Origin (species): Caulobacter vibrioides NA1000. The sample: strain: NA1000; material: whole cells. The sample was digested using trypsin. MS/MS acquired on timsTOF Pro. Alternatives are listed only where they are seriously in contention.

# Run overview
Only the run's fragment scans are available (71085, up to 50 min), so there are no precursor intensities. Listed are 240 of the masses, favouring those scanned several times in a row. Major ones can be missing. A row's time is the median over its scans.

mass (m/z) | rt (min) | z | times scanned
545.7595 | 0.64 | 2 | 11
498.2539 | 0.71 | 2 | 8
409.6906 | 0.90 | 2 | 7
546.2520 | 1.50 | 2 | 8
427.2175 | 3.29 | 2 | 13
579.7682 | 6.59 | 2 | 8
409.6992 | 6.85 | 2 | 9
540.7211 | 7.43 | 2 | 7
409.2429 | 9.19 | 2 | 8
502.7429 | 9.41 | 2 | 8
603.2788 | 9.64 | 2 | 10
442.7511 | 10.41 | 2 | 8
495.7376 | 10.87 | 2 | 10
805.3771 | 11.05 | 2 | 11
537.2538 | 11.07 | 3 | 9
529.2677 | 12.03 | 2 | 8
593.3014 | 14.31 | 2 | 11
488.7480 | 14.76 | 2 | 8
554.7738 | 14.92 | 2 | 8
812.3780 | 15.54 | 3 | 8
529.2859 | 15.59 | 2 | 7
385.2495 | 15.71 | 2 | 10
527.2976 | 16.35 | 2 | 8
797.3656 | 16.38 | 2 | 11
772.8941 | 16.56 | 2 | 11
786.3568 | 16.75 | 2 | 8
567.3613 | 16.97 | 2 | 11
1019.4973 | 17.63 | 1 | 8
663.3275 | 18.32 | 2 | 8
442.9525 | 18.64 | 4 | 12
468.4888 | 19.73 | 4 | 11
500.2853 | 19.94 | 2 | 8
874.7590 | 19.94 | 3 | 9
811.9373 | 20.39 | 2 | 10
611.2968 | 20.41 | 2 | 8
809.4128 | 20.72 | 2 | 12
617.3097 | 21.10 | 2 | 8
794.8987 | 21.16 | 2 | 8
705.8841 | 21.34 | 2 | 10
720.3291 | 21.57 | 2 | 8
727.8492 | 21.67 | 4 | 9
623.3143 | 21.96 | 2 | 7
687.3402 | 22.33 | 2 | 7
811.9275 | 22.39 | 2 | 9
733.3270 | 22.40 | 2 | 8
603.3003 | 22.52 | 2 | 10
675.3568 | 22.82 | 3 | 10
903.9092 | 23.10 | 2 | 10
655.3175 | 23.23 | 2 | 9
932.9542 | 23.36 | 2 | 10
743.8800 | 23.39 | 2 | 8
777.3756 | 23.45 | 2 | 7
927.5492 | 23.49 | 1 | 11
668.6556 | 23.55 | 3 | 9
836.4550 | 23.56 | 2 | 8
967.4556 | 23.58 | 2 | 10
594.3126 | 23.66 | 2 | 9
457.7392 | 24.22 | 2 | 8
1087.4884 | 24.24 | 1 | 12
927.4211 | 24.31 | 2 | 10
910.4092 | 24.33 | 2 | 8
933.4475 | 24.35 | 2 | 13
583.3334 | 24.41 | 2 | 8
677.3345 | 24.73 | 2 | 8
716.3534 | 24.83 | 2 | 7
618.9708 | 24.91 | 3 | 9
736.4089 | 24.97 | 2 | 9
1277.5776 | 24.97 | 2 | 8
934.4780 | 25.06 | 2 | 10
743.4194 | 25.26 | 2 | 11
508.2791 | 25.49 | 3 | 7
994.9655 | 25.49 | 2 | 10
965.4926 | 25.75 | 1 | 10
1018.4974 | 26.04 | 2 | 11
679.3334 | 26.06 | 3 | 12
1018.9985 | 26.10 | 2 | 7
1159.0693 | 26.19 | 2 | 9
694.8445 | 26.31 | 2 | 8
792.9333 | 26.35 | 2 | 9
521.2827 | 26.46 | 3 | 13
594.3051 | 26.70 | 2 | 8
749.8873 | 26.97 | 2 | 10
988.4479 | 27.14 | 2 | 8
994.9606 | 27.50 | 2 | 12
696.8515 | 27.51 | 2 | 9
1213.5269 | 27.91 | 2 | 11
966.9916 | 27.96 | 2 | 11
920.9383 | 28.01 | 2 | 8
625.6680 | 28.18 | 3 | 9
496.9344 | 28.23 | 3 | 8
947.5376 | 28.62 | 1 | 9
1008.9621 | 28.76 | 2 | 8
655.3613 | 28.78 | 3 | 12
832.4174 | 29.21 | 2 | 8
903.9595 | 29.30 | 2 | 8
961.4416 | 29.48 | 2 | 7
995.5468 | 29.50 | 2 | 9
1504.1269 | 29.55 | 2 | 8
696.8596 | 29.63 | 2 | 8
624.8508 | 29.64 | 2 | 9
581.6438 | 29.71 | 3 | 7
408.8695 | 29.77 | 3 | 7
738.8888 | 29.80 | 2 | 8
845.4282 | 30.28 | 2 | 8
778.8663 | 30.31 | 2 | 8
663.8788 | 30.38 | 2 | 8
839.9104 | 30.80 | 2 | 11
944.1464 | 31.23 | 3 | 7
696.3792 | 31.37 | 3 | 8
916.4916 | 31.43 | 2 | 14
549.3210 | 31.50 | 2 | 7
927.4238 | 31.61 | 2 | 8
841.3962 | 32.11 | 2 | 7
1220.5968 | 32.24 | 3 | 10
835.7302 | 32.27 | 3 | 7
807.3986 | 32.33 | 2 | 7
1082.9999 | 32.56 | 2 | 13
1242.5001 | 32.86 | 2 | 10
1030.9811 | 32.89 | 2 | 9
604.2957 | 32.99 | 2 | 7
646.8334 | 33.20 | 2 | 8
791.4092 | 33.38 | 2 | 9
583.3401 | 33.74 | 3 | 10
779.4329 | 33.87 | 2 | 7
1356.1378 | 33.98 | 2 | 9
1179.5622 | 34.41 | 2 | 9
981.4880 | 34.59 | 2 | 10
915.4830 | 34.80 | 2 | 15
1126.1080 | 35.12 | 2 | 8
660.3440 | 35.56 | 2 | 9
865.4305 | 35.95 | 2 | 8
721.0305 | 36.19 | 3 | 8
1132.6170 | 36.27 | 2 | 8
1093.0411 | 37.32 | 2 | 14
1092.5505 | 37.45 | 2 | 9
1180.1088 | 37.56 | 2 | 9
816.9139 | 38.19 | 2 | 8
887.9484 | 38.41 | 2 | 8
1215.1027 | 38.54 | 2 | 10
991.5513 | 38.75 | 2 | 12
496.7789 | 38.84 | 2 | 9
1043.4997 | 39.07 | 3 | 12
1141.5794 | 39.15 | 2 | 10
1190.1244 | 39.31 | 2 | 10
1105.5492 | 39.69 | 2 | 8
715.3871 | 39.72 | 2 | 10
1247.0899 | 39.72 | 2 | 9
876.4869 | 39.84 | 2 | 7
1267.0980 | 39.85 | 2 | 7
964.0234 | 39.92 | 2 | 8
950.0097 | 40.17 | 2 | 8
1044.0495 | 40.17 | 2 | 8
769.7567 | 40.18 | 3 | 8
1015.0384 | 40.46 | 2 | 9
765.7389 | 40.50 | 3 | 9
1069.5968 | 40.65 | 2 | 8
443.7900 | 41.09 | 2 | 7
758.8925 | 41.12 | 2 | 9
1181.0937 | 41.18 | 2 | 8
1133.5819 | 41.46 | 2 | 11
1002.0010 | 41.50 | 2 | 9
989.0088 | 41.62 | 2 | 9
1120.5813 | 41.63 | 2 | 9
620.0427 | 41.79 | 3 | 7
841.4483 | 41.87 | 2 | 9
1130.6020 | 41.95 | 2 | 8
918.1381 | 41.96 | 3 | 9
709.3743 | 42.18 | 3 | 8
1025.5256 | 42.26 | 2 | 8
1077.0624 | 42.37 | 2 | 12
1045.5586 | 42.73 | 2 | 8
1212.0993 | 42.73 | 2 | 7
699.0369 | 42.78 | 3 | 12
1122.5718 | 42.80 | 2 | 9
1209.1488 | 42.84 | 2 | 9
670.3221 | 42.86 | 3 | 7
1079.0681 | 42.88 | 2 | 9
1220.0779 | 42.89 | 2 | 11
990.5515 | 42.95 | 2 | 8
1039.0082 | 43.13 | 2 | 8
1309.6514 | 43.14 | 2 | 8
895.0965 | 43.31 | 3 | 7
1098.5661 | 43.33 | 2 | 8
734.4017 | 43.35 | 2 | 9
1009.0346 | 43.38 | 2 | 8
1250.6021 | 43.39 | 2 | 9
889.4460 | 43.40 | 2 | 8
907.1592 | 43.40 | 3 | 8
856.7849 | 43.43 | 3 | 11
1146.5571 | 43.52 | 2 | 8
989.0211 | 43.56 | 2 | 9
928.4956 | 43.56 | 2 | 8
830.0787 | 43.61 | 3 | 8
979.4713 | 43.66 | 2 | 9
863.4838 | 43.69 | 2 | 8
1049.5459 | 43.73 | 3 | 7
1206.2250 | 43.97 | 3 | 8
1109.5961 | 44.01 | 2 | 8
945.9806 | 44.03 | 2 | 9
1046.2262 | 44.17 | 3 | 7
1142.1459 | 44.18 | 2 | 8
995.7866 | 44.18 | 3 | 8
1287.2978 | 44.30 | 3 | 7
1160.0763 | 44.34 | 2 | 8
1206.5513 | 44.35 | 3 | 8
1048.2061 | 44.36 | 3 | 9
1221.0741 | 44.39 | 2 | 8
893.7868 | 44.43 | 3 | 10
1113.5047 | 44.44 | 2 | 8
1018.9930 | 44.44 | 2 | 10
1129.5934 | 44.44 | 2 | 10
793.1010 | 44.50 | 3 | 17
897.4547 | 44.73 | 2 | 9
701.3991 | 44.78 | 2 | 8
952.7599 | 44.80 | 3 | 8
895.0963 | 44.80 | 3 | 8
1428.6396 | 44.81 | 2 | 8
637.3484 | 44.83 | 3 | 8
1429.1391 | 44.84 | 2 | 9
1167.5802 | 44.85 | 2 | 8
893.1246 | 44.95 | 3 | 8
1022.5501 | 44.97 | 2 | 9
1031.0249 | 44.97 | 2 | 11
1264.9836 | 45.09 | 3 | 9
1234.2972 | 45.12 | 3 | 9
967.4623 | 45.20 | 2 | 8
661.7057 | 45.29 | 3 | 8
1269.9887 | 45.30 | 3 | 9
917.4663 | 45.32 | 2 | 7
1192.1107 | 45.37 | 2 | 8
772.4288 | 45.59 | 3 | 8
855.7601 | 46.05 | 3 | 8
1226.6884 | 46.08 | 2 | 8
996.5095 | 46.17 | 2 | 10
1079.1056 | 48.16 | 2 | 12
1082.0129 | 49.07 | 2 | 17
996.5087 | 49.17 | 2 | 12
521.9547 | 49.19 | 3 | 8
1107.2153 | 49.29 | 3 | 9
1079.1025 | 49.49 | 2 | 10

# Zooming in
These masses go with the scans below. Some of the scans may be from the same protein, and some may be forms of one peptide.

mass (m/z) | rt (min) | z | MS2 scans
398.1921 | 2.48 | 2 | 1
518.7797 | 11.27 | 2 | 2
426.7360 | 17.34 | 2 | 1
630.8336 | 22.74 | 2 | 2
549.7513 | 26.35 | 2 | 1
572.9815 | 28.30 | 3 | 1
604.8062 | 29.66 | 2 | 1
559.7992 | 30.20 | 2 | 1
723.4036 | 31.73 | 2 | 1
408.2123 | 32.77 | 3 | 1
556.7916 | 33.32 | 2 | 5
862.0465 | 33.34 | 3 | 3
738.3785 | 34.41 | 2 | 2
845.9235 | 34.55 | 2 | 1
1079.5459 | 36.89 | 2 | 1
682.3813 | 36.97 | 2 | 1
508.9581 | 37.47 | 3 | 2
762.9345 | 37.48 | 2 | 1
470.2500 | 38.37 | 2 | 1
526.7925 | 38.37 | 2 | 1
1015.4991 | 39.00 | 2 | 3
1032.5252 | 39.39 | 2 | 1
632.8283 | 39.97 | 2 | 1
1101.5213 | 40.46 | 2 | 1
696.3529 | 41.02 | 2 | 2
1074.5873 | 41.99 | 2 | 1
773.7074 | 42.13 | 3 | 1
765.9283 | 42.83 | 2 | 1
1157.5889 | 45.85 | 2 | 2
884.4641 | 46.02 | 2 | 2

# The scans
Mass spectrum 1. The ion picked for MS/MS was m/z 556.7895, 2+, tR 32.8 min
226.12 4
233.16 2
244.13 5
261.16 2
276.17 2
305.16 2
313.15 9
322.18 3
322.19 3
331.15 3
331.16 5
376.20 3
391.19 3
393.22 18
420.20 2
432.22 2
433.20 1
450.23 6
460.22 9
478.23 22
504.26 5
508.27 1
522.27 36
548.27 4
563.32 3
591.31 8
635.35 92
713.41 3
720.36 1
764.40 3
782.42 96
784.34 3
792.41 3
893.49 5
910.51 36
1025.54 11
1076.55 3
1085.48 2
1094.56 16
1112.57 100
Best candidate: SDKFLEAFR [0.99]
From: TonB accessory protein exbB (exbB, A0A0H3CAE9)
Fragment assignments:
322.19,y2 +FR
393.22,y3 +A
522.27,y4 +E
635.35,y5 +L
782.42,y6 +F
910.51,y7 +K
1025.54,y8 +D
331.16,b3 +SDK
478.23,b4 +F
591.31,b5 +L
720.36,b6 +E
305.16,y2-17
376.20,y3-17
504.26,y4-18
764.40,y6-18
893.49,y7-17
313.15,b3-18
460.22,b4-18
450.23,a4
563.32,a5
1112.57,precursor
276.17,internal-KF

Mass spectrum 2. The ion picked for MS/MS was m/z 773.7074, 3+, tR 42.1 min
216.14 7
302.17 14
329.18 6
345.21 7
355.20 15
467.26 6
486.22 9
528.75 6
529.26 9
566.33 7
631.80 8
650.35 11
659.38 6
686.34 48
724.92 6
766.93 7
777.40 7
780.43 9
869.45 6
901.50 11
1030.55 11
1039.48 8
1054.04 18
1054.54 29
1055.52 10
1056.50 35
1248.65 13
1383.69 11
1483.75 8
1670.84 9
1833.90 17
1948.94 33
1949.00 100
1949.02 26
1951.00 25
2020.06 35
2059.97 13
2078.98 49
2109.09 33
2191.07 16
Best candidate: GAIEDYFDHQIELEAQLEAK [0.90]
From: UTP--glucose-1-phosphate uridylyltransferase (CCNA_03752, A0A0H3CCD6)
Fragment assignments:
659.38,y6
901.50,y8 +LE
1030.55,y9 +E
1670.84,y14
1833.90,y15 +Y
1948.94,y16 +D
2191.07,y18 +IE
486.22,b5
329.18,y3-18
2059.97,y17-18
Another precursor seems to contribute: TLSAPNALAVVDLPC[Carbamidomethyl]LPNHYR/3 at m/z 774.40, with b3 302.17, y5 686.34, y11 1383.69, y17 1949.02, y18 2020.06

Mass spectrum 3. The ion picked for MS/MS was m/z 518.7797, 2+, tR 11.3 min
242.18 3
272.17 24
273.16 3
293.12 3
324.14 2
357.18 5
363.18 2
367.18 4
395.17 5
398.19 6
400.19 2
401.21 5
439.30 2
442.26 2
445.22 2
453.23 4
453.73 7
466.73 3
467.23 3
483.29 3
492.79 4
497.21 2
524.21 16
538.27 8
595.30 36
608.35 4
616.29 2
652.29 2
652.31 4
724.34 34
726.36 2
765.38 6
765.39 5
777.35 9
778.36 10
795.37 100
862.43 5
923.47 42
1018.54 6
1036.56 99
Best candidate: LKAEGHEPR [0.99]
From: Glycerol kinase (glpK, A0A0H3C917)
Fragment assignments:
272.17,y2 +PR
401.21,y3 +E
538.27,y4 +H
595.30,y5 +G
724.34,y6 +E
795.37,y7 +A
398.19,y7^2+
923.47,y8 +K
242.18,b2 +LK
442.26,b4 +AE
765.39,b7 +GHE
862.43,b8 +P
777.35,y7-18
778.36,y7-17
453.23,y8-18^2+
453.73,y8-17^2+
1036.56,precursor

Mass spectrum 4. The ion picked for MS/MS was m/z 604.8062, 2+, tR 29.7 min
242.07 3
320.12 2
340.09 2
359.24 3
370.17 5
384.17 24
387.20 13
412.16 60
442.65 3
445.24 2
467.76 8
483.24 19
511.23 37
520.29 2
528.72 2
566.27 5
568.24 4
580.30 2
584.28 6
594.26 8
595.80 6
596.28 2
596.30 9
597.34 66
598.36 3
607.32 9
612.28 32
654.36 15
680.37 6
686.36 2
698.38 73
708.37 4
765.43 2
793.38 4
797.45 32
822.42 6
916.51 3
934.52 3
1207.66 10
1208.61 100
Best candidate: [Gln->pyro-Glu]-QYHVTPLPDR [0.99]
From: Cobalt-zinc-cadmium resistance protein czcA (CCNA_02473, A0A0H3CC70)
Fragment assignments:
387.20,y3 +PDR
597.34,y5 +PL
698.38,y6 +T
797.45,y7 +V
934.52,y8 +H
467.76,y8^2+
412.16,b3 +[Gln->pyro-Glu]-QYH
511.23,b4 +V
612.28,b5 +T
822.42,b7 +PL
370.17,y3-17
580.30,y5-17
680.37,y6-18
916.51,y8-18
594.26,b5-18
384.17,a3
483.24,a4
584.28,a5
595.80,precursor-18^2+
1208.61,precursor

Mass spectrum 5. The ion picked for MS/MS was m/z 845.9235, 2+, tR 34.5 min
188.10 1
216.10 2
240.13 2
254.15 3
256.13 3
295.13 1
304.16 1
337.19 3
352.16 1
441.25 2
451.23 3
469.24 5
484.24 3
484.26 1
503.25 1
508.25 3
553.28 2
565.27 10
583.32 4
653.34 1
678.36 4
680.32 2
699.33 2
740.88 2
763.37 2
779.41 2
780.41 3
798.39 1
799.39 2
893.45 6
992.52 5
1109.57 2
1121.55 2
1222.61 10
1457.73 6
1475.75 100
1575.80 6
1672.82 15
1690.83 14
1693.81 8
Best candidate: NTPGVTEVNTIGGFER [0.99]
From: Cobalt-zinc-cadmium resistance protein czcA (CCNA_02473, A0A0H3CC70)
Fragment assignments:
304.16,y2 +ER
451.23,y3 +F
508.25,y4 +G
565.27,y5 +G
678.36,y6 +I
779.41,y7 +T
893.45,y8 +N
992.52,y9 +V
1121.55,y10 +E
1222.61,y11 +T
1475.75,y14 +PGV
216.10,b2 +NT
469.24,b5 +PGV
699.33,b7 +TE
798.39,b8 +V
1457.73,y14-18
352.16,b4-18
1109.57,b11-17
188.10,a2
1690.83,precursor
254.15,internal-PGV
256.13,internal-TPG
484.24,internal-PGVTE

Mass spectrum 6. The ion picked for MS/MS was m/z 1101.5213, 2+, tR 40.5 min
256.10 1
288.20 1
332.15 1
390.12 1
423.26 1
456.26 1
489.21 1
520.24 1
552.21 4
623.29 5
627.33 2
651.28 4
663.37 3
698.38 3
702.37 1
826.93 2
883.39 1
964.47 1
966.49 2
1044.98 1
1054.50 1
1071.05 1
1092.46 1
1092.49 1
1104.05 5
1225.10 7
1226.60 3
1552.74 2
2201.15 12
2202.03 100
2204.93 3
Best candidate: MGSEFVPNLDEGDIAMHALR [0.90]
From: Cobalt-zinc-cadmium resistance protein czcA (CCNA_02473, A0A0H3CC70)
Fragment assignments:
288.20,y2 +LR
627.33,y5 +MHA
698.38,y6 +A
552.21,b5
651.28,b6 +V
966.49,y9-17
1092.49,precursor-18^2+
2202.03,precursor

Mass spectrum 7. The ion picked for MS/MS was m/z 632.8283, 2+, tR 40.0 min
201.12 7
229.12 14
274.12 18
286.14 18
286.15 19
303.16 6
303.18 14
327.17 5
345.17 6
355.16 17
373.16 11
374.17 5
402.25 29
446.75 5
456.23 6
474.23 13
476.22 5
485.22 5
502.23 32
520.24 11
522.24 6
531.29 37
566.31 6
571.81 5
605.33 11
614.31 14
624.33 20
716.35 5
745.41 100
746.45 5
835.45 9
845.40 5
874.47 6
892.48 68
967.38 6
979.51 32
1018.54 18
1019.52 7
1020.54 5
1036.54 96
Best candidate: DLGSFITEVQR [0.99]
From: Cobalt-zinc-cadmium resistance protein czcA (CCNA_02473, A0A0H3CC70)
Fragment assignments:
303.18,y2 +QR
402.25,y3 +V
531.29,y4 +E
745.41,y6 +IT
892.48,y7 +F
446.75,y7^2+
979.51,y8 +S
1036.54,y9 +G
229.12,b2 +DL
286.14,b3 +G
520.24,b5 +SF
286.15,y2-17
874.47,y7-18
1018.54,y9-18
1019.52,y9-17
566.31,y10-18^2+
355.16,b4-18
502.23,b5-18
845.40,b8-18
201.12,a2
624.33,precursor-17^2+

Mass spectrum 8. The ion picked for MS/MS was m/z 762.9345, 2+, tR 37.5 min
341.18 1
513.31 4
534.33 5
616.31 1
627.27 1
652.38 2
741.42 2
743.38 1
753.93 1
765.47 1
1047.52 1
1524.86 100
Best candidate: TLQDWVIRPQLR [0.90]
From: Cobalt-zinc-cadmium resistance protein czcA (CCNA_02473, A0A0H3CC70)
Fragment assignments:
513.31,y4
534.33,y8^2+
743.38,b6
652.38,y5-17
765.47,y6-17
627.27,b5-17
753.93,precursor-18^2+
1524.86,precursor

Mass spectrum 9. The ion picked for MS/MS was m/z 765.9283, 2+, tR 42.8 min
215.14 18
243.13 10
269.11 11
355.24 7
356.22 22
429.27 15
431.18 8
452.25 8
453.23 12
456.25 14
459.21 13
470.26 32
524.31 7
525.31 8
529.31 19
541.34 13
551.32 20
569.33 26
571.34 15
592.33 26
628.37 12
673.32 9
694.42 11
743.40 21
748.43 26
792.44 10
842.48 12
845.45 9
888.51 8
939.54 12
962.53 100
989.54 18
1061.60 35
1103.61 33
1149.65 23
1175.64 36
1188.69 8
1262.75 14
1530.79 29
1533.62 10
Best candidate: ELLNVVDRPILSY [0.99]
From: UTP--glucose-1-phosphate uridylyltransferase (CCNA_03752, A0A0H3CCD6)
Fragment assignments:
269.11,y2 +SY
592.33,y5 +PIL
748.43,y6 +R
962.53,y8 +VD
1061.60,y9 +V
1175.64,y10 +N
243.13,b2 +EL
356.22,b3 +L
470.26,b4 +N
569.33,b5 +V
939.54,b8 +VDR
1149.65,b10 +PI
1262.75,b11 +L
845.45,y7-18
452.25,b4-18
453.23,b4-17
551.32,b5-18
215.14,a2

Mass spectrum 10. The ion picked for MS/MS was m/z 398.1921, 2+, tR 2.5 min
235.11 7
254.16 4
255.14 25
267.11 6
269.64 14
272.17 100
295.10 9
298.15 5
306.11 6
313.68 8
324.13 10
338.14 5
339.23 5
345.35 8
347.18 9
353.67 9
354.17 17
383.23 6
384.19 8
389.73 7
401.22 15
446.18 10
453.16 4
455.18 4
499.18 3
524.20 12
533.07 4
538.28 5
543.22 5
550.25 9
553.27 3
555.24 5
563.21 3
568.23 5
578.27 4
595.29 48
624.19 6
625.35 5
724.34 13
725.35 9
Against scan 3, the neutral mass is about 241.18 Da lighter. Recurring here: scan 3's y2, y3, y4, y5 and y6.
Best candidate: AEGHEPR [0.99]
From: Glycerol kinase (glpK, A0A0H3C917)
Fragment assignments:
272.17,y2 +PR
401.22,y3 +E
538.28,y4 +H
269.64,y4^2+
595.29,y5 +G
298.15,y5^2+
724.34,y6 +E
524.20,b5
254.16,y2-18
255.14,y2-17
384.19,y3-17
578.27,y5-17
353.67,y6-18^2+
267.11,internal-HE

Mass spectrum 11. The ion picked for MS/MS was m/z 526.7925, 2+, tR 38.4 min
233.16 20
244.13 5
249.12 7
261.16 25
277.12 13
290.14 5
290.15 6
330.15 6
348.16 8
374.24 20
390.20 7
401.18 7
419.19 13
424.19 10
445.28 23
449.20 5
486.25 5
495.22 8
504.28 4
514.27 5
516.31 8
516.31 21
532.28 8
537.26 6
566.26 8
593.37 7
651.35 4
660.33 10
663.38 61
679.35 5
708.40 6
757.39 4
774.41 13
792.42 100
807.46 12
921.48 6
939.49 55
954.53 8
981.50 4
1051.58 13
Best candidate: IFEFAALNK [0.99]
From: TonB accessory protein exbB (exbB, A0A0H3CAE9)
Fragment assignments:
374.24,y3 +LNK
445.28,y4 +A
516.31,y5 +A
663.38,y6 +F
939.49,y8 +FE
261.16,b2 +IF
390.20,b3 +E
537.26,b4 +F
679.35,b6 +AA
792.42,b7 +L
244.13,y2-17
921.48,y8-18
774.41,b7-18
233.16,a2
651.35,a6
249.12,internal-FE-28
277.12,internal-FE
290.15,internal-FAA
330.15,internal-EFA-18
348.16,internal-EFA
419.19,internal-EFAA
424.19,internal-FEF
495.22,internal-FEFA

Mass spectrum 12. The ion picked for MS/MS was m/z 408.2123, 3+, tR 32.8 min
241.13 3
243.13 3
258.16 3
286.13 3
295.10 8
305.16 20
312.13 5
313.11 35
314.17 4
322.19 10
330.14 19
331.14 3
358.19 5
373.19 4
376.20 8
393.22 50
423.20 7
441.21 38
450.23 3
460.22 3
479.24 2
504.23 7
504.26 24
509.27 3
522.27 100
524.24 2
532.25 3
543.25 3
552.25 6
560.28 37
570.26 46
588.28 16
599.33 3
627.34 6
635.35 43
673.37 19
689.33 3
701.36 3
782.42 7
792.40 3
Relative to scan 1, the neutral mass is about 110.05 Da heavier. Shared peaks include scan 1's y2, y3, y4, y5 and y6. Moved by the same mass: scan 1's b3 to 441.21 (b4 here), b4 to 588.28 (b5 here), b5 to 701.36 (b6 here).
Best candidate: QS[Dehydrated]DKFLEAFR [0.55] or QSD[Dehydrated]KFLEAFR [0.30]
The doubt is over which residue is modified.
From: TonB accessory protein exbB (exbB, A0A0H3CAE9)
Fragment assignments for the leading candidate:
322.19,y2 +FR
393.22,y3 +A
522.27,y4 +E
635.35,y5 +L
782.42,y6 +F
313.11,b3 +QS[Dehydrated]D
441.21,b4 +K
588.28,b5 +F
701.36,b6 +L
305.16,y2-17
376.20,y3-17
504.26,y4-18
295.10,b3-18
423.20,b4-18
570.26,b5-18
286.13,b5-17^2+
560.28,a5
673.37,a6
243.13,internal-LE
314.17,internal-LEA
460.22,internal-S[Dehydrated]DKF

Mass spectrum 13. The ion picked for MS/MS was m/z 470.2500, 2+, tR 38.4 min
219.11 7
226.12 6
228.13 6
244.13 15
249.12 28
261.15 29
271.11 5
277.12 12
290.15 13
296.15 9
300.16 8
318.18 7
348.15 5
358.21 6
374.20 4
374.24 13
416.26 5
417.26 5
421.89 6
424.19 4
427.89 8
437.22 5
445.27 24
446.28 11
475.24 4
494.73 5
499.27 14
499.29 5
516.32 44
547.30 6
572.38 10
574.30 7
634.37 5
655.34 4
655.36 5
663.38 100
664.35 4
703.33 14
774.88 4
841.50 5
Relative to scan 11, this peptide measures about 113.09 Da lighter. Recurring here: scan 11's y3, y4, y5 and y6. Shifted by that mass: that scan's b3 to 277.12 (b2 here), b4 to 424.19 (b3 here).
Best candidate: FEFAALNK [0.99]
From: TonB accessory protein exbB (exbB, A0A0H3CAE9)
Fragment assignments:
261.15,y2 +NK
374.24,y3 +L
445.27,y4 +A
516.32,y5 +A
663.38,y6 +F
277.12,b2 +FE
424.19,b3 +F
244.13,y2-17
499.29,y5-17
249.12,a2
219.11,internal-FA
290.15,internal-FAA

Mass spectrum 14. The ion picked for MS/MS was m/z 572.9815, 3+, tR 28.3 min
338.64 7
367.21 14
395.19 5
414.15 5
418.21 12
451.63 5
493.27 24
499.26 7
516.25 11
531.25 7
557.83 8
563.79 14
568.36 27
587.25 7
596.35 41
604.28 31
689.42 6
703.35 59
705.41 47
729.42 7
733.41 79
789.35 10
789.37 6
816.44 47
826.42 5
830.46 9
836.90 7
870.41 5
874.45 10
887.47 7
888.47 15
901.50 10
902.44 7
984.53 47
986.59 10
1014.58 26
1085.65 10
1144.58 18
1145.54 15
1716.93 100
Best candidate: ATGRPIHPAIVWQDR [0.99]
From: Glycerol kinase (glpK, A0A0H3C917)
Fragment assignments:
418.21,y3 +QDR
604.28,y4 +W
703.35,y5 +V
816.44,y6 +I
887.47,y7 +A
984.53,y8 +P
596.35,b6
733.41,b7 +H
367.21,b7^2+
830.46,b8 +P
901.50,b9 +A
1014.58,b10 +I
568.36,a6
705.41,a7
986.59,a10
1716.93,precursor

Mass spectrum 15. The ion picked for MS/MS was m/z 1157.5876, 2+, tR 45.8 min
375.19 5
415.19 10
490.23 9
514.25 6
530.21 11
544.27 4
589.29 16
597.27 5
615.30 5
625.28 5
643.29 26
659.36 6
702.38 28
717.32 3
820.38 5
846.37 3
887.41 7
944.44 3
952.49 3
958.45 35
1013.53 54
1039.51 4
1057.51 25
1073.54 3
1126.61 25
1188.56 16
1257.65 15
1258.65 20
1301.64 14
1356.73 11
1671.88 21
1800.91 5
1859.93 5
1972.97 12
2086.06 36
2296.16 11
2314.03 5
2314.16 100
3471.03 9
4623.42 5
Best candidate: DIIGDEPFAVMLPDVIVDAER [0.99]
From: UTP--glucose-1-phosphate uridylyltransferase (CCNA_03752, A0A0H3CCD6)
Fragment assignments:
375.19,y3 +AER
490.23,y4 +D
589.29,y5 +V
702.38,y6 +I
1013.53,y9 +PDV
1126.61,y10 +L
1257.65,y11 +M
1356.73,y12 +V
1671.88,y15 +PFA
1800.91,y16 +E
1972.97,y18 +GD
2086.06,y19 +I
514.25,b5
643.29,b6 +E
887.41,b8 +PF
958.45,b9 +A
1057.51,b10 +V
1188.56,b11 +M
1301.64,b12 +L
625.28,b6-18
1039.51,b10-18
615.30,a6
2314.16,precursor
659.36,internal-PFAVML
1258.65,y11 isotope

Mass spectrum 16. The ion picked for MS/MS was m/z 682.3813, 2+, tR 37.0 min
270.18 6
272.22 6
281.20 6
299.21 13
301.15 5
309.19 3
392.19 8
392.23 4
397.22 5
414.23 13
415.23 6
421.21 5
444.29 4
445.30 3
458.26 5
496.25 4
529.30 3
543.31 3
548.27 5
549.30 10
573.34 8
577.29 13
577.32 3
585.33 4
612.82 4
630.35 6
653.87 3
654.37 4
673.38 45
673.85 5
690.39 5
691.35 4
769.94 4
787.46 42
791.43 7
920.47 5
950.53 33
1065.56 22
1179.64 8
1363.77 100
Best candidate: GKLDYLTELGVR [0.99]
From: Amylosucrase SucB (CCNA_01193, A0A0H3C6Q6)
Fragment assignments:
444.29,y4
573.34,y5 +E
787.46,y7 +LT
950.53,y8 +Y
1065.56,y9 +D
653.87,y11^2+ +KL
299.21,b3 +GKL
414.23,b4 +D
577.29,b5 +Y
690.39,b6 +L
791.43,b7 +T
920.47,b8 +E
281.20,b3-18
549.30,a5
673.38,precursor-18^2+
654.37,y11^2+ isotope

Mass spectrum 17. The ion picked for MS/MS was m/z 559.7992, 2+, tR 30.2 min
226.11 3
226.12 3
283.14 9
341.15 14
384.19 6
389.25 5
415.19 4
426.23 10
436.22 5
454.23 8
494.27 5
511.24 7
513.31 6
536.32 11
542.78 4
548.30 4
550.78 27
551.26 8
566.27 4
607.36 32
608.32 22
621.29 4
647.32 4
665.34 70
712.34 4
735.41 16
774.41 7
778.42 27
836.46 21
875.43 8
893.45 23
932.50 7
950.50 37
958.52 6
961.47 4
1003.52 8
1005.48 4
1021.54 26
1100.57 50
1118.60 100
Best candidate: PANTQAFLTR [0.99]
From: Thiol:disulfide interchange protein tlpA (CCNA_03788, A0A0H3CED5)
Fragment assignments:
389.25,y3 +LTR
536.32,y4 +F
607.36,y5 +A
735.41,y6 +Q
836.46,y7 +T
950.50,y8 +N
1021.54,y9 +A
283.14,b3 +PAN
384.19,b4 +T
932.50,y8-18
1003.52,y9-18
566.27,b6-17
712.34,b7-18
1118.60,precursor
415.19,internal-ANTQ

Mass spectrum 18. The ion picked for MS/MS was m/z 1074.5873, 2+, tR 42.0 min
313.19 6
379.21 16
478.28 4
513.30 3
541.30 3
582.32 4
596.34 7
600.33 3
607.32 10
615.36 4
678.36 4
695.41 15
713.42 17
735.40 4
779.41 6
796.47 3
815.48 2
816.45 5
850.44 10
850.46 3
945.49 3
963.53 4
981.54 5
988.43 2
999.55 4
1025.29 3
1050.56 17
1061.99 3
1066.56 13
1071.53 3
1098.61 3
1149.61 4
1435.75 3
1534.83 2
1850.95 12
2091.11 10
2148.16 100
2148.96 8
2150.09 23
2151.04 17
Best candidate: IALAGSTVTGQVSLATAEVGFR [0.99]
From: Organic hydroperoxide resistance protein (CCNA_00963, A0A0H3C6V9)
Fragment assignments:
379.21,y3 +GFR
478.28,y4 +V
607.32,y5 +E
678.36,y6 +A
779.41,y7 +T
850.44,y8 +A
963.53,y9 +L
1050.56,y10 +S
1149.61,y11 +V
1435.75,y14 +TGQ
1534.83,y15 +V
1850.95,y19
513.30,b6
713.42,b8 +TV
999.55,b11 +TGQ
1098.61,b12 +V
596.34,b7-18
695.41,b8-18
981.54,b11-18
2148.16,precursor
313.19,internal-ALAG

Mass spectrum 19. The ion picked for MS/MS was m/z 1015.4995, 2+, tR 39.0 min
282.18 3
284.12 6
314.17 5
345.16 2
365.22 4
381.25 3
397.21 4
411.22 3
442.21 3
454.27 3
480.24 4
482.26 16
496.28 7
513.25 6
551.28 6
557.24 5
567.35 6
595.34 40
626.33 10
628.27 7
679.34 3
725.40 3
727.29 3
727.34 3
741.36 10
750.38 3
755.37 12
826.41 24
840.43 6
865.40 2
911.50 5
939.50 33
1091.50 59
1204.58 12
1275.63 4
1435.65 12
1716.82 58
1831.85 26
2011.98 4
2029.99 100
Best candidate: VVDPAIC[Carbamidomethyl]ALPEDAQADFAK [0.99]
From: phosphoserine transaminase (CCNA_03323, A0A0H3CCZ2)
Fragment assignments:
365.22,y3 +FAK
480.24,y4 +D
551.28,y5 +A
679.34,y6 +Q
750.38,y7 +A
865.40,y8 +D
1091.50,y10 +PE
1204.58,y11 +L
1275.63,y12 +A
1435.65,y13 +C[Carbamidomethyl]
1716.82,y16 +PAI
1831.85,y17 +D
314.17,b3 +VVD
411.22,b4 +P
482.26,b5 +A
595.34,b6 +I
755.37,b7 +C[Carbamidomethyl]
826.41,b8 +A
939.50,b9 +L
454.27,a5
567.35,a6
911.50,a9
2029.99,precursor
282.18,internal-PAI
284.12,internal-DPA
345.16,internal-AIC[Carbamidomethyl]
397.21,internal-DPAI
442.21,internal-PAIC[Carbamidomethyl]
513.25,internal-PAIC[Carbamidomethyl]A
626.33,internal-PAIC[Carbamidomethyl]AL

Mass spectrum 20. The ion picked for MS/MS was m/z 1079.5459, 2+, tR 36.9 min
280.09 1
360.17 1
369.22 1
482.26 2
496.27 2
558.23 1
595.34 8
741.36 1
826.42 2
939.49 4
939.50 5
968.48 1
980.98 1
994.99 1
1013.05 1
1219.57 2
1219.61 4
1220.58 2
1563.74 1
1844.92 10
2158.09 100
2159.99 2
Against scan 19, the neutral mass is about 128.09 Da heavier. Shared peaks include scan 19's b5, b6, b8 and b9. Shifted by that mass: that scan's y10 to 1219.61 (y11 here), y13 to 1563.74 (y14 here), y16 to 1844.92 (y17 here).
Best candidate: VVDPAIC[Carbamidomethyl]ALPEDAQADFAKK [0.90]
From: phosphoserine transaminase (CCNA_03323, A0A0H3CCZ2)
Fragment assignments:
1219.61,y11
1563.74,y14 +C[Carbamidomethyl]AL
1844.92,y17 +PAI
482.26,b5
595.34,b6 +I
826.42,b8 +C[Carbamidomethyl]A
939.50,b9 +L
2158.09,precursor

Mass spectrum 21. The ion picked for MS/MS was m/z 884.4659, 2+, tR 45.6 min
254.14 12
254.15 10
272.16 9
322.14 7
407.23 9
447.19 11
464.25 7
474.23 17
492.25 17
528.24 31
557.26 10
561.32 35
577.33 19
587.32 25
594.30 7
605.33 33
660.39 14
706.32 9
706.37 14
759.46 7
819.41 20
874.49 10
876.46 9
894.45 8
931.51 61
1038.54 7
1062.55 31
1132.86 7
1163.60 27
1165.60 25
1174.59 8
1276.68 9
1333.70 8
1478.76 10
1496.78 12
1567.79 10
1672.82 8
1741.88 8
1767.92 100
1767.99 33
Best candidate: LSAYGLTMGDVVTALEK [0.99]
From: Cobalt-zinc-cadmium resistance protein czcA (CCNA_02473, A0A0H3CC70)
Fragment assignments:
561.32,y5
660.39,y6 +V
759.46,y7 +V
874.49,y8 +D
931.51,y9 +G
1062.55,y10 +M
1163.60,y11 +T
1276.68,y12 +L
1333.70,y13 +G
1496.78,y14 +Y
1567.79,y15 +A
272.16,b3 +LSA
492.25,b5 +YG
605.33,b6 +L
706.37,b7 +T
894.45,b9 +MG
1478.76,y14-18
254.15,b3-18
474.23,b5-18
587.32,b6-18
819.41,b8-18
464.25,a5
577.33,a6
1767.92,precursor
322.14,internal-SAY

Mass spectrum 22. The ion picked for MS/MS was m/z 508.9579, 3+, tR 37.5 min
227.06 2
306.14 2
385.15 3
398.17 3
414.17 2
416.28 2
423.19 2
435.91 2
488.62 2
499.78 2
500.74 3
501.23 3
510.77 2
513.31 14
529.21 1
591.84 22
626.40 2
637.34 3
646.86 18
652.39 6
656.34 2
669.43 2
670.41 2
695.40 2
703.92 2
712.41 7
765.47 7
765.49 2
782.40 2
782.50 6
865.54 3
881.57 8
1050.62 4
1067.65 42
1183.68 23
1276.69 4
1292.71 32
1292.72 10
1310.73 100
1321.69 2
Best candidate: TLQDWVIRPQLR [0.99]
From: Cobalt-zinc-cadmium resistance protein czcA (CCNA_02473, A0A0H3CC70)
Fragment assignments:
513.31,y4
782.50,y6 +IR
881.57,y7 +V
1067.65,y8 +W
591.84,y9^2+ +D
1310.73,y10 +Q
712.41,y11^2+ +L
652.39,y5-17
765.47,y6-17
1050.62,y8-17
1292.72,y10-18
646.86,y10-18^2+

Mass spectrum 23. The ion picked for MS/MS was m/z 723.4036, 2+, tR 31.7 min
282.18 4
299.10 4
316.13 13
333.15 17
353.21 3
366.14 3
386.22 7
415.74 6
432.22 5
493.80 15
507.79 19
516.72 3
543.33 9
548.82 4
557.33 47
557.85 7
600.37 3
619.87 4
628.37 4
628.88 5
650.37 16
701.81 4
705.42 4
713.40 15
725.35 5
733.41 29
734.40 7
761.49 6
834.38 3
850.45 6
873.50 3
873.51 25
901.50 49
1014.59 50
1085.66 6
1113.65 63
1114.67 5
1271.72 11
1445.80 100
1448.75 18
Against scan 14, the neutral mass is about 271.13 Da lighter. Recurring here: that scan's b7, b9 and b10. Shifted by that mass: that scan's y4 to 333.15 (y2 here), y5 to 432.22 (y3 here), y8 to 713.40 (y6 here).
Best candidate: ATGRPIHPAIVWQ [0.99]
From: Glycerol kinase (glpK, A0A0H3C917)
Fragment assignments:
333.15,y2 +WQ
432.22,y3 +V
713.40,y6 +PAI
850.45,y7 +H
386.22,b4
733.41,b7 +PIH
415.74,b8^2+ +P
901.50,b9 +A
1014.59,b10 +I
507.79,b10^2+
1113.65,b11 +V
557.33,b11^2+
650.37,b12^2+ +W
316.13,y2-17
548.82,b11-17^2+
705.42,a7
873.51,a9
1085.66,a11
1445.80,precursor
282.18,internal-PAI

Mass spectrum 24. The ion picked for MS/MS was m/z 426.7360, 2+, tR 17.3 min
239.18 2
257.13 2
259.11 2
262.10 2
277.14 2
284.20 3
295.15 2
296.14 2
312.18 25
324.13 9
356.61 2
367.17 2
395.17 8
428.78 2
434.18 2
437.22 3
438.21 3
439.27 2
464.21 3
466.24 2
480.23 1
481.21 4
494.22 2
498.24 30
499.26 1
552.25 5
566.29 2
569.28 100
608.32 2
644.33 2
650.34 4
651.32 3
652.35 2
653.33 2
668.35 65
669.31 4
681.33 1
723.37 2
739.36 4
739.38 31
Best candidate: LAVAGEHR [0.99]
From: TonB accessory protein exbB (exbB, A0A0H3CAE9)
Fragment assignments:
312.18,y2 +HR
498.24,y4 +GE
569.28,y5 +A
668.35,y6 +V
739.38,y7 +A
284.20,b3 +LAV
295.15,y2-17
480.23,y4-18
481.21,y4-17
552.25,y5-17
650.34,y6-18
651.32,y6-17
324.13,internal-GEH

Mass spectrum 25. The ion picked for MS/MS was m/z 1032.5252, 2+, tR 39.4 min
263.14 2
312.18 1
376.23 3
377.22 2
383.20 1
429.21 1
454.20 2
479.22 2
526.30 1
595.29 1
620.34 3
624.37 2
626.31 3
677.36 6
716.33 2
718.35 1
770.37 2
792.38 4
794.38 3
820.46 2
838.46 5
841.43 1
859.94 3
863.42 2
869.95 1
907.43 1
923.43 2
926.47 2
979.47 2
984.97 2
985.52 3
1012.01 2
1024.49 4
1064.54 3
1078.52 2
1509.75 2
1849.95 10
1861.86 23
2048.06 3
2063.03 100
Best candidate: VDPAKDLVFTWN[Deamidated]GTTSGVR [0.90]
From: phosphoserine transaminase (CCNA_03323, A0A0H3CCZ2)
Fragment assignments:
620.34,y6
677.36,y7 +G
792.38,y8 +N[Deamidated]
841.43,y15^2+
1849.95,y17 +PA
626.31,b6
838.46,b8 +LV
985.52,b9 +F
820.46,b8-18

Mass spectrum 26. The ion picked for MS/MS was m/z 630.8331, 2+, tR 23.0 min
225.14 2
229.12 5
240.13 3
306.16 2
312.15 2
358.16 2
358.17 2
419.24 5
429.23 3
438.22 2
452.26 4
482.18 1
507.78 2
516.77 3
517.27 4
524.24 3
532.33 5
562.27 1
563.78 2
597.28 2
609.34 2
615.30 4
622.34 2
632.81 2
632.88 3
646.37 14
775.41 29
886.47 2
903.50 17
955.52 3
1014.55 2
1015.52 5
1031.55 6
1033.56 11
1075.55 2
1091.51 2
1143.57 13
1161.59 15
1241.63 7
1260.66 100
Best candidate: VEEKENLIMR [0.99]
From: Cobalt-zinc-cadmium resistance protein czcA (CCNA_02473, A0A0H3CC70)
Fragment assignments:
306.16,y2 +MR
419.24,y3 +I
532.33,y4 +L
646.37,y5 +N
775.41,y6 +E
903.50,y7 +K
452.26,y7^2+
1161.59,y9 +EE
229.12,b2 +VE
358.16,b3 +E
615.30,b5 +KE
886.47,y7-17
1015.52,y8-17
507.78,y8-18^2+
1143.57,y9-18
597.28,b5-18
1260.66,precursor

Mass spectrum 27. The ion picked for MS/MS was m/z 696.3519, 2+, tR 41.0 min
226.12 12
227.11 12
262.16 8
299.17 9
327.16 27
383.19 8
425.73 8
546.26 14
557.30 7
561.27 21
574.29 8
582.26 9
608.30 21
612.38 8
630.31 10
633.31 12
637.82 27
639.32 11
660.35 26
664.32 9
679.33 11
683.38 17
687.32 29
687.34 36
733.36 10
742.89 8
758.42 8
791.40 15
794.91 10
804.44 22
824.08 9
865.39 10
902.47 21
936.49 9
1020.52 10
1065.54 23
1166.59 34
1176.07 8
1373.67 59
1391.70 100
Best candidate: PQTYEIVEAWR [0.99]
From: Amylosucrase SucB (CCNA_01193, A0A0H3C6Q6)
Fragment assignments:
561.27,y4
660.35,y5 +V
902.47,y7 +EI
1065.54,y8 +Y
1166.59,y9 +T
226.12,b2 +PQ
327.16,b3 +T
639.32,y10-17^2+
299.17,a3
687.34,precursor-18^2+
1391.70,precursor

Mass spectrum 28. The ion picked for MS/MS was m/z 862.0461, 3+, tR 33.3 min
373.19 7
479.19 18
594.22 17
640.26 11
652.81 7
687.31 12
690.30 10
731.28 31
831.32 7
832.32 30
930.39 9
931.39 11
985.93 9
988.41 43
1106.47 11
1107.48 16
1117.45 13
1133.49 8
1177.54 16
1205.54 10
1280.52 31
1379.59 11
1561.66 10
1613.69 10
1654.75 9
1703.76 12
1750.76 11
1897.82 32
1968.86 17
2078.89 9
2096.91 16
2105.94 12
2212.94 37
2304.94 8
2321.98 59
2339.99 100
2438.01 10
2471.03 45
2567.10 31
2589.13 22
Best candidate: LMQDQAFHAYVYEGVTHDC[Carbamidomethyl]GDK [0.99]
From: UTP--glucose-1-phosphate uridylyltransferase (CCNA_03752, A0A0H3CCD6)
Fragment assignments:
479.19,y4
594.22,y5 +D
731.28,y6 +H
832.32,y7 +T
931.39,y8 +V
988.41,y9 +G
1117.45,y10 +E
1280.52,y11 +Y
1379.59,y12 +V
690.30,y12^2+
1613.69,y14 +AY
1750.76,y15 +H
1897.82,y16 +F
1968.86,y17 +A
2096.91,y18 +Q
1106.47,y19^2+ +D
2339.99,y20 +Q
2471.03,y21 +M
373.19,b3 +LMQ
687.31,b6 +DQA
1205.54,b10
652.81,b11^2+ +V
2105.94,b18
1133.49,b19^2+ +C[Carbamidomethyl]
2438.01,b21 +GD
2078.89,y18-18
2321.98,y20-18
1177.54,a10

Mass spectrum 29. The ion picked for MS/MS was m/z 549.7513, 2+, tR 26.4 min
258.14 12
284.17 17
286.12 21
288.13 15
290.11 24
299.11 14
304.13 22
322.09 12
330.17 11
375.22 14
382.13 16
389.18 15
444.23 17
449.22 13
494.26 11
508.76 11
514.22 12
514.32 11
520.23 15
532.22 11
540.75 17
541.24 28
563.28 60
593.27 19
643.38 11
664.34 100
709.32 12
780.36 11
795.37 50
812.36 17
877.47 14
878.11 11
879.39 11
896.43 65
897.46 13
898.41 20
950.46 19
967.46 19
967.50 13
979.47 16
Best candidate: MATMTGMVEK [0.99]
From: UTP--glucose-1-phosphate uridylyltransferase (CCNA_03752, A0A0H3CCD6)
Fragment assignments:
375.22,y3 +VEK
563.28,y5 +GM
664.34,y6 +T
795.37,y7 +M
896.43,y8 +T
967.46,y9 +A
304.13,b3 +MAT
258.14,y2-18
389.18,y7-18^2+
879.39,y8-17
286.12,b3-18
540.75,precursor-18^2+
541.24,precursor-17^2+

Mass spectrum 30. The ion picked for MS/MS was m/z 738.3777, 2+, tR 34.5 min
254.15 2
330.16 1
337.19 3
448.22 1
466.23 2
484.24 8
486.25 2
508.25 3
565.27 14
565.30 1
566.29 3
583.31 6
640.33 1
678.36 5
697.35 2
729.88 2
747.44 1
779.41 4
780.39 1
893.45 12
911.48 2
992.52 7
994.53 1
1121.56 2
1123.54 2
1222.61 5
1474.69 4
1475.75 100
Against scan 5, the neutral mass is about 215.09 Da lighter. The peaks in common include that scan's y4, y5, y6, y7, y8, y9, y10 and y11. Moved by the same mass: scan 5's b5 to 254.15 (b3 here), b7 to 484.24 (b5 here), b8 to 583.31 (b6 here).
Best candidate: PGVTEVNTIGGFER [0.99]
From: Cobalt-zinc-cadmium resistance protein czcA (CCNA_02473, A0A0H3CC70)
Fragment assignments:
508.25,y4
565.27,y5 +G
678.36,y6 +I
779.41,y7 +T
893.45,y8 +N
992.52,y9 +V
1121.56,y10 +E
1222.61,y11 +T
254.15,b3 +PGV
484.24,b5 +TE
583.31,b6 +V
697.35,b7 +N
911.48,b9 +TI
337.19,b4-18
466.23,b5-18
565.30,b6-18
780.39,b8-18
1475.75,precursor
330.16,internal-VTE

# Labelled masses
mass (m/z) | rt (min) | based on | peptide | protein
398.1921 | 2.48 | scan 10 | AEGHEPR | glpK
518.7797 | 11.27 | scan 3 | LKAEGHEPR | glpK
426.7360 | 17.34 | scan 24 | LAVAGEHR | exbB
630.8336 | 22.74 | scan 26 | VEEKENLIMR | Cobalt-zinc-cadmium resistance protein czcA (A0A0H3CC70)
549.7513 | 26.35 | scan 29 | MATMTGMVEK | UTP--glucose-1-phosphate uridylyltransferase (A0A0H3CCD6)
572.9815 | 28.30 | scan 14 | ATGRPIHPAIVWQDR | glpK
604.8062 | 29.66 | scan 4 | [Gln->pyro-Glu]-QYHVTPLPDR | Cobalt-zinc-cadmium resistance protein czcA (A0A0H3CC70)
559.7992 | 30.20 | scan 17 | PANTQAFLTR | Thiol:disulfide interchange protein tlpA (A0A0H3CED5)
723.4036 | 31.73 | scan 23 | ATGRPIHPAIVWQ | glpK
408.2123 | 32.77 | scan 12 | QS[Dehydrated]DKFLEAFR (site uncertain) | exbB
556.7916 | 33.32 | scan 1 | SDKFLEAFR | exbB
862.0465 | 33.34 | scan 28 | LMQDQAFHAYVYEGVTHDC[Carbamidomethyl]GDK | UTP--glucose-1-phosphate uridylyltransferase (A0A0H3CCD6)
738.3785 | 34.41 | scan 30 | PGVTEVNTIGGFER | Cobalt-zinc-cadmium resistance protein czcA (A0A0H3CC70)
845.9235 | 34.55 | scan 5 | NTPGVTEVNTIGGFER | Cobalt-zinc-cadmium resistance protein czcA (A0A0H3CC70)
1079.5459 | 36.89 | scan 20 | VVDPAIC[Carbamidomethyl]ALPEDAQADFAKK | phosphoserine transaminase (A0A0H3CCZ2)
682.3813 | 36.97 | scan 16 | GKLDYLTELGVR | Amylosucrase SucB (A0A0H3C6Q6)
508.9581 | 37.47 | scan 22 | TLQDWVIRPQLR | Cobalt-zinc-cadmium resistance protein czcA (A0A0H3CC70)
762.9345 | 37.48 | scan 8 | TLQDWVIRPQLR | Cobalt-zinc-cadmium resistance protein czcA (A0A0H3CC70)
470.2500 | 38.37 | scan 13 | FEFAALNK | exbB
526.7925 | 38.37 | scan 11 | IFEFAALNK | exbB
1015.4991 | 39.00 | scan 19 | VVDPAIC[Carbamidomethyl]ALPEDAQADFAK | phosphoserine transaminase (A0A0H3CCZ2)
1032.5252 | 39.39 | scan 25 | VDPAKDLVFTWN[Deamidated]GTTSGVR | phosphoserine transaminase (A0A0H3CCZ2)
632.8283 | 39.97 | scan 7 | DLGSFITEVQR | Cobalt-zinc-cadmium resistance protein czcA (A0A0H3CC70)
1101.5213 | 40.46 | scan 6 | MGSEFVPNLDEGDIAMHALR | Cobalt-zinc-cadmium resistance protein czcA (A0A0H3CC70)
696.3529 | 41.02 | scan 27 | PQTYEIVEAWR | Amylosucrase SucB (A0A0H3C6Q6)
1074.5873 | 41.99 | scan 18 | IALAGSTVTGQVSLATAEVGFR | Organic hydroperoxide resistance protein (A0A0H3C6V9)
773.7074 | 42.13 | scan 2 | GAIEDYFDHQIELEAQLEAK | UTP--glucose-1-phosphate uridylyltransferase (A0A0H3CCD6)
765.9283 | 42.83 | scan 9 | ELLNVVDRPILSY | UTP--glucose-1-phosphate uridylyltransferase (A0A0H3CCD6)
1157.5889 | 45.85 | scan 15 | DIIGDEPFAVMLPDVIVDAER | UTP--glucose-1-phosphate uridylyltransferase (A0A0H3CCD6)
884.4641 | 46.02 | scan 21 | LSAYGLTMGDVVTALEK | Cobalt-zinc-cadmium resistance protein czcA (A0A0H3CC70)

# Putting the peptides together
- Scans 1, 11, 12, 13 and 24: 5 peptides of TonB accessory protein exbB (exbB, A0A0H3CAE9). These scans cover residues 112-130 and 171-178 of its 302 residues.
- Scans 2, 9, 15, 28 and 29: 5 peptides of UTP--glucose-1-phosphate uridylyltransferase (CCNA_03752, A0A0H3CCD6). These scans cover residues 35-47, 69-88, 127-147, 191-200 and 246-267 of its 298 residues.
- Scans 3, 10, 14 and 23: 4 peptides of Glycerol kinase (glpK, A0A0H3C917). These scans cover residues 91-105 and 114-122 of its 496 residues.
- Scans 4, 5, 6, 7, 8, 21, 22, 26 and 30: 8 peptides of Cobalt-zinc-cadmium resistance protein czcA (CCNA_02473, A0A0H3CC70). These scans cover residues 179-233, 525-534, 572-591 and 854-864 of its 1057 residues.
- Scans 16 and 27: 2 peptides of Amylosucrase SucB (CCNA_01193, A0A0H3C6Q6). These scans cover residues 100-111 and 287-297 of its 609 residues.
- Scans 19, 20 and 25: 3 peptides of phosphoserine transaminase (CCNA_03323, A0A0H3CCZ2). These scans cover residues 135-153 and 319-338 of its 396 residues.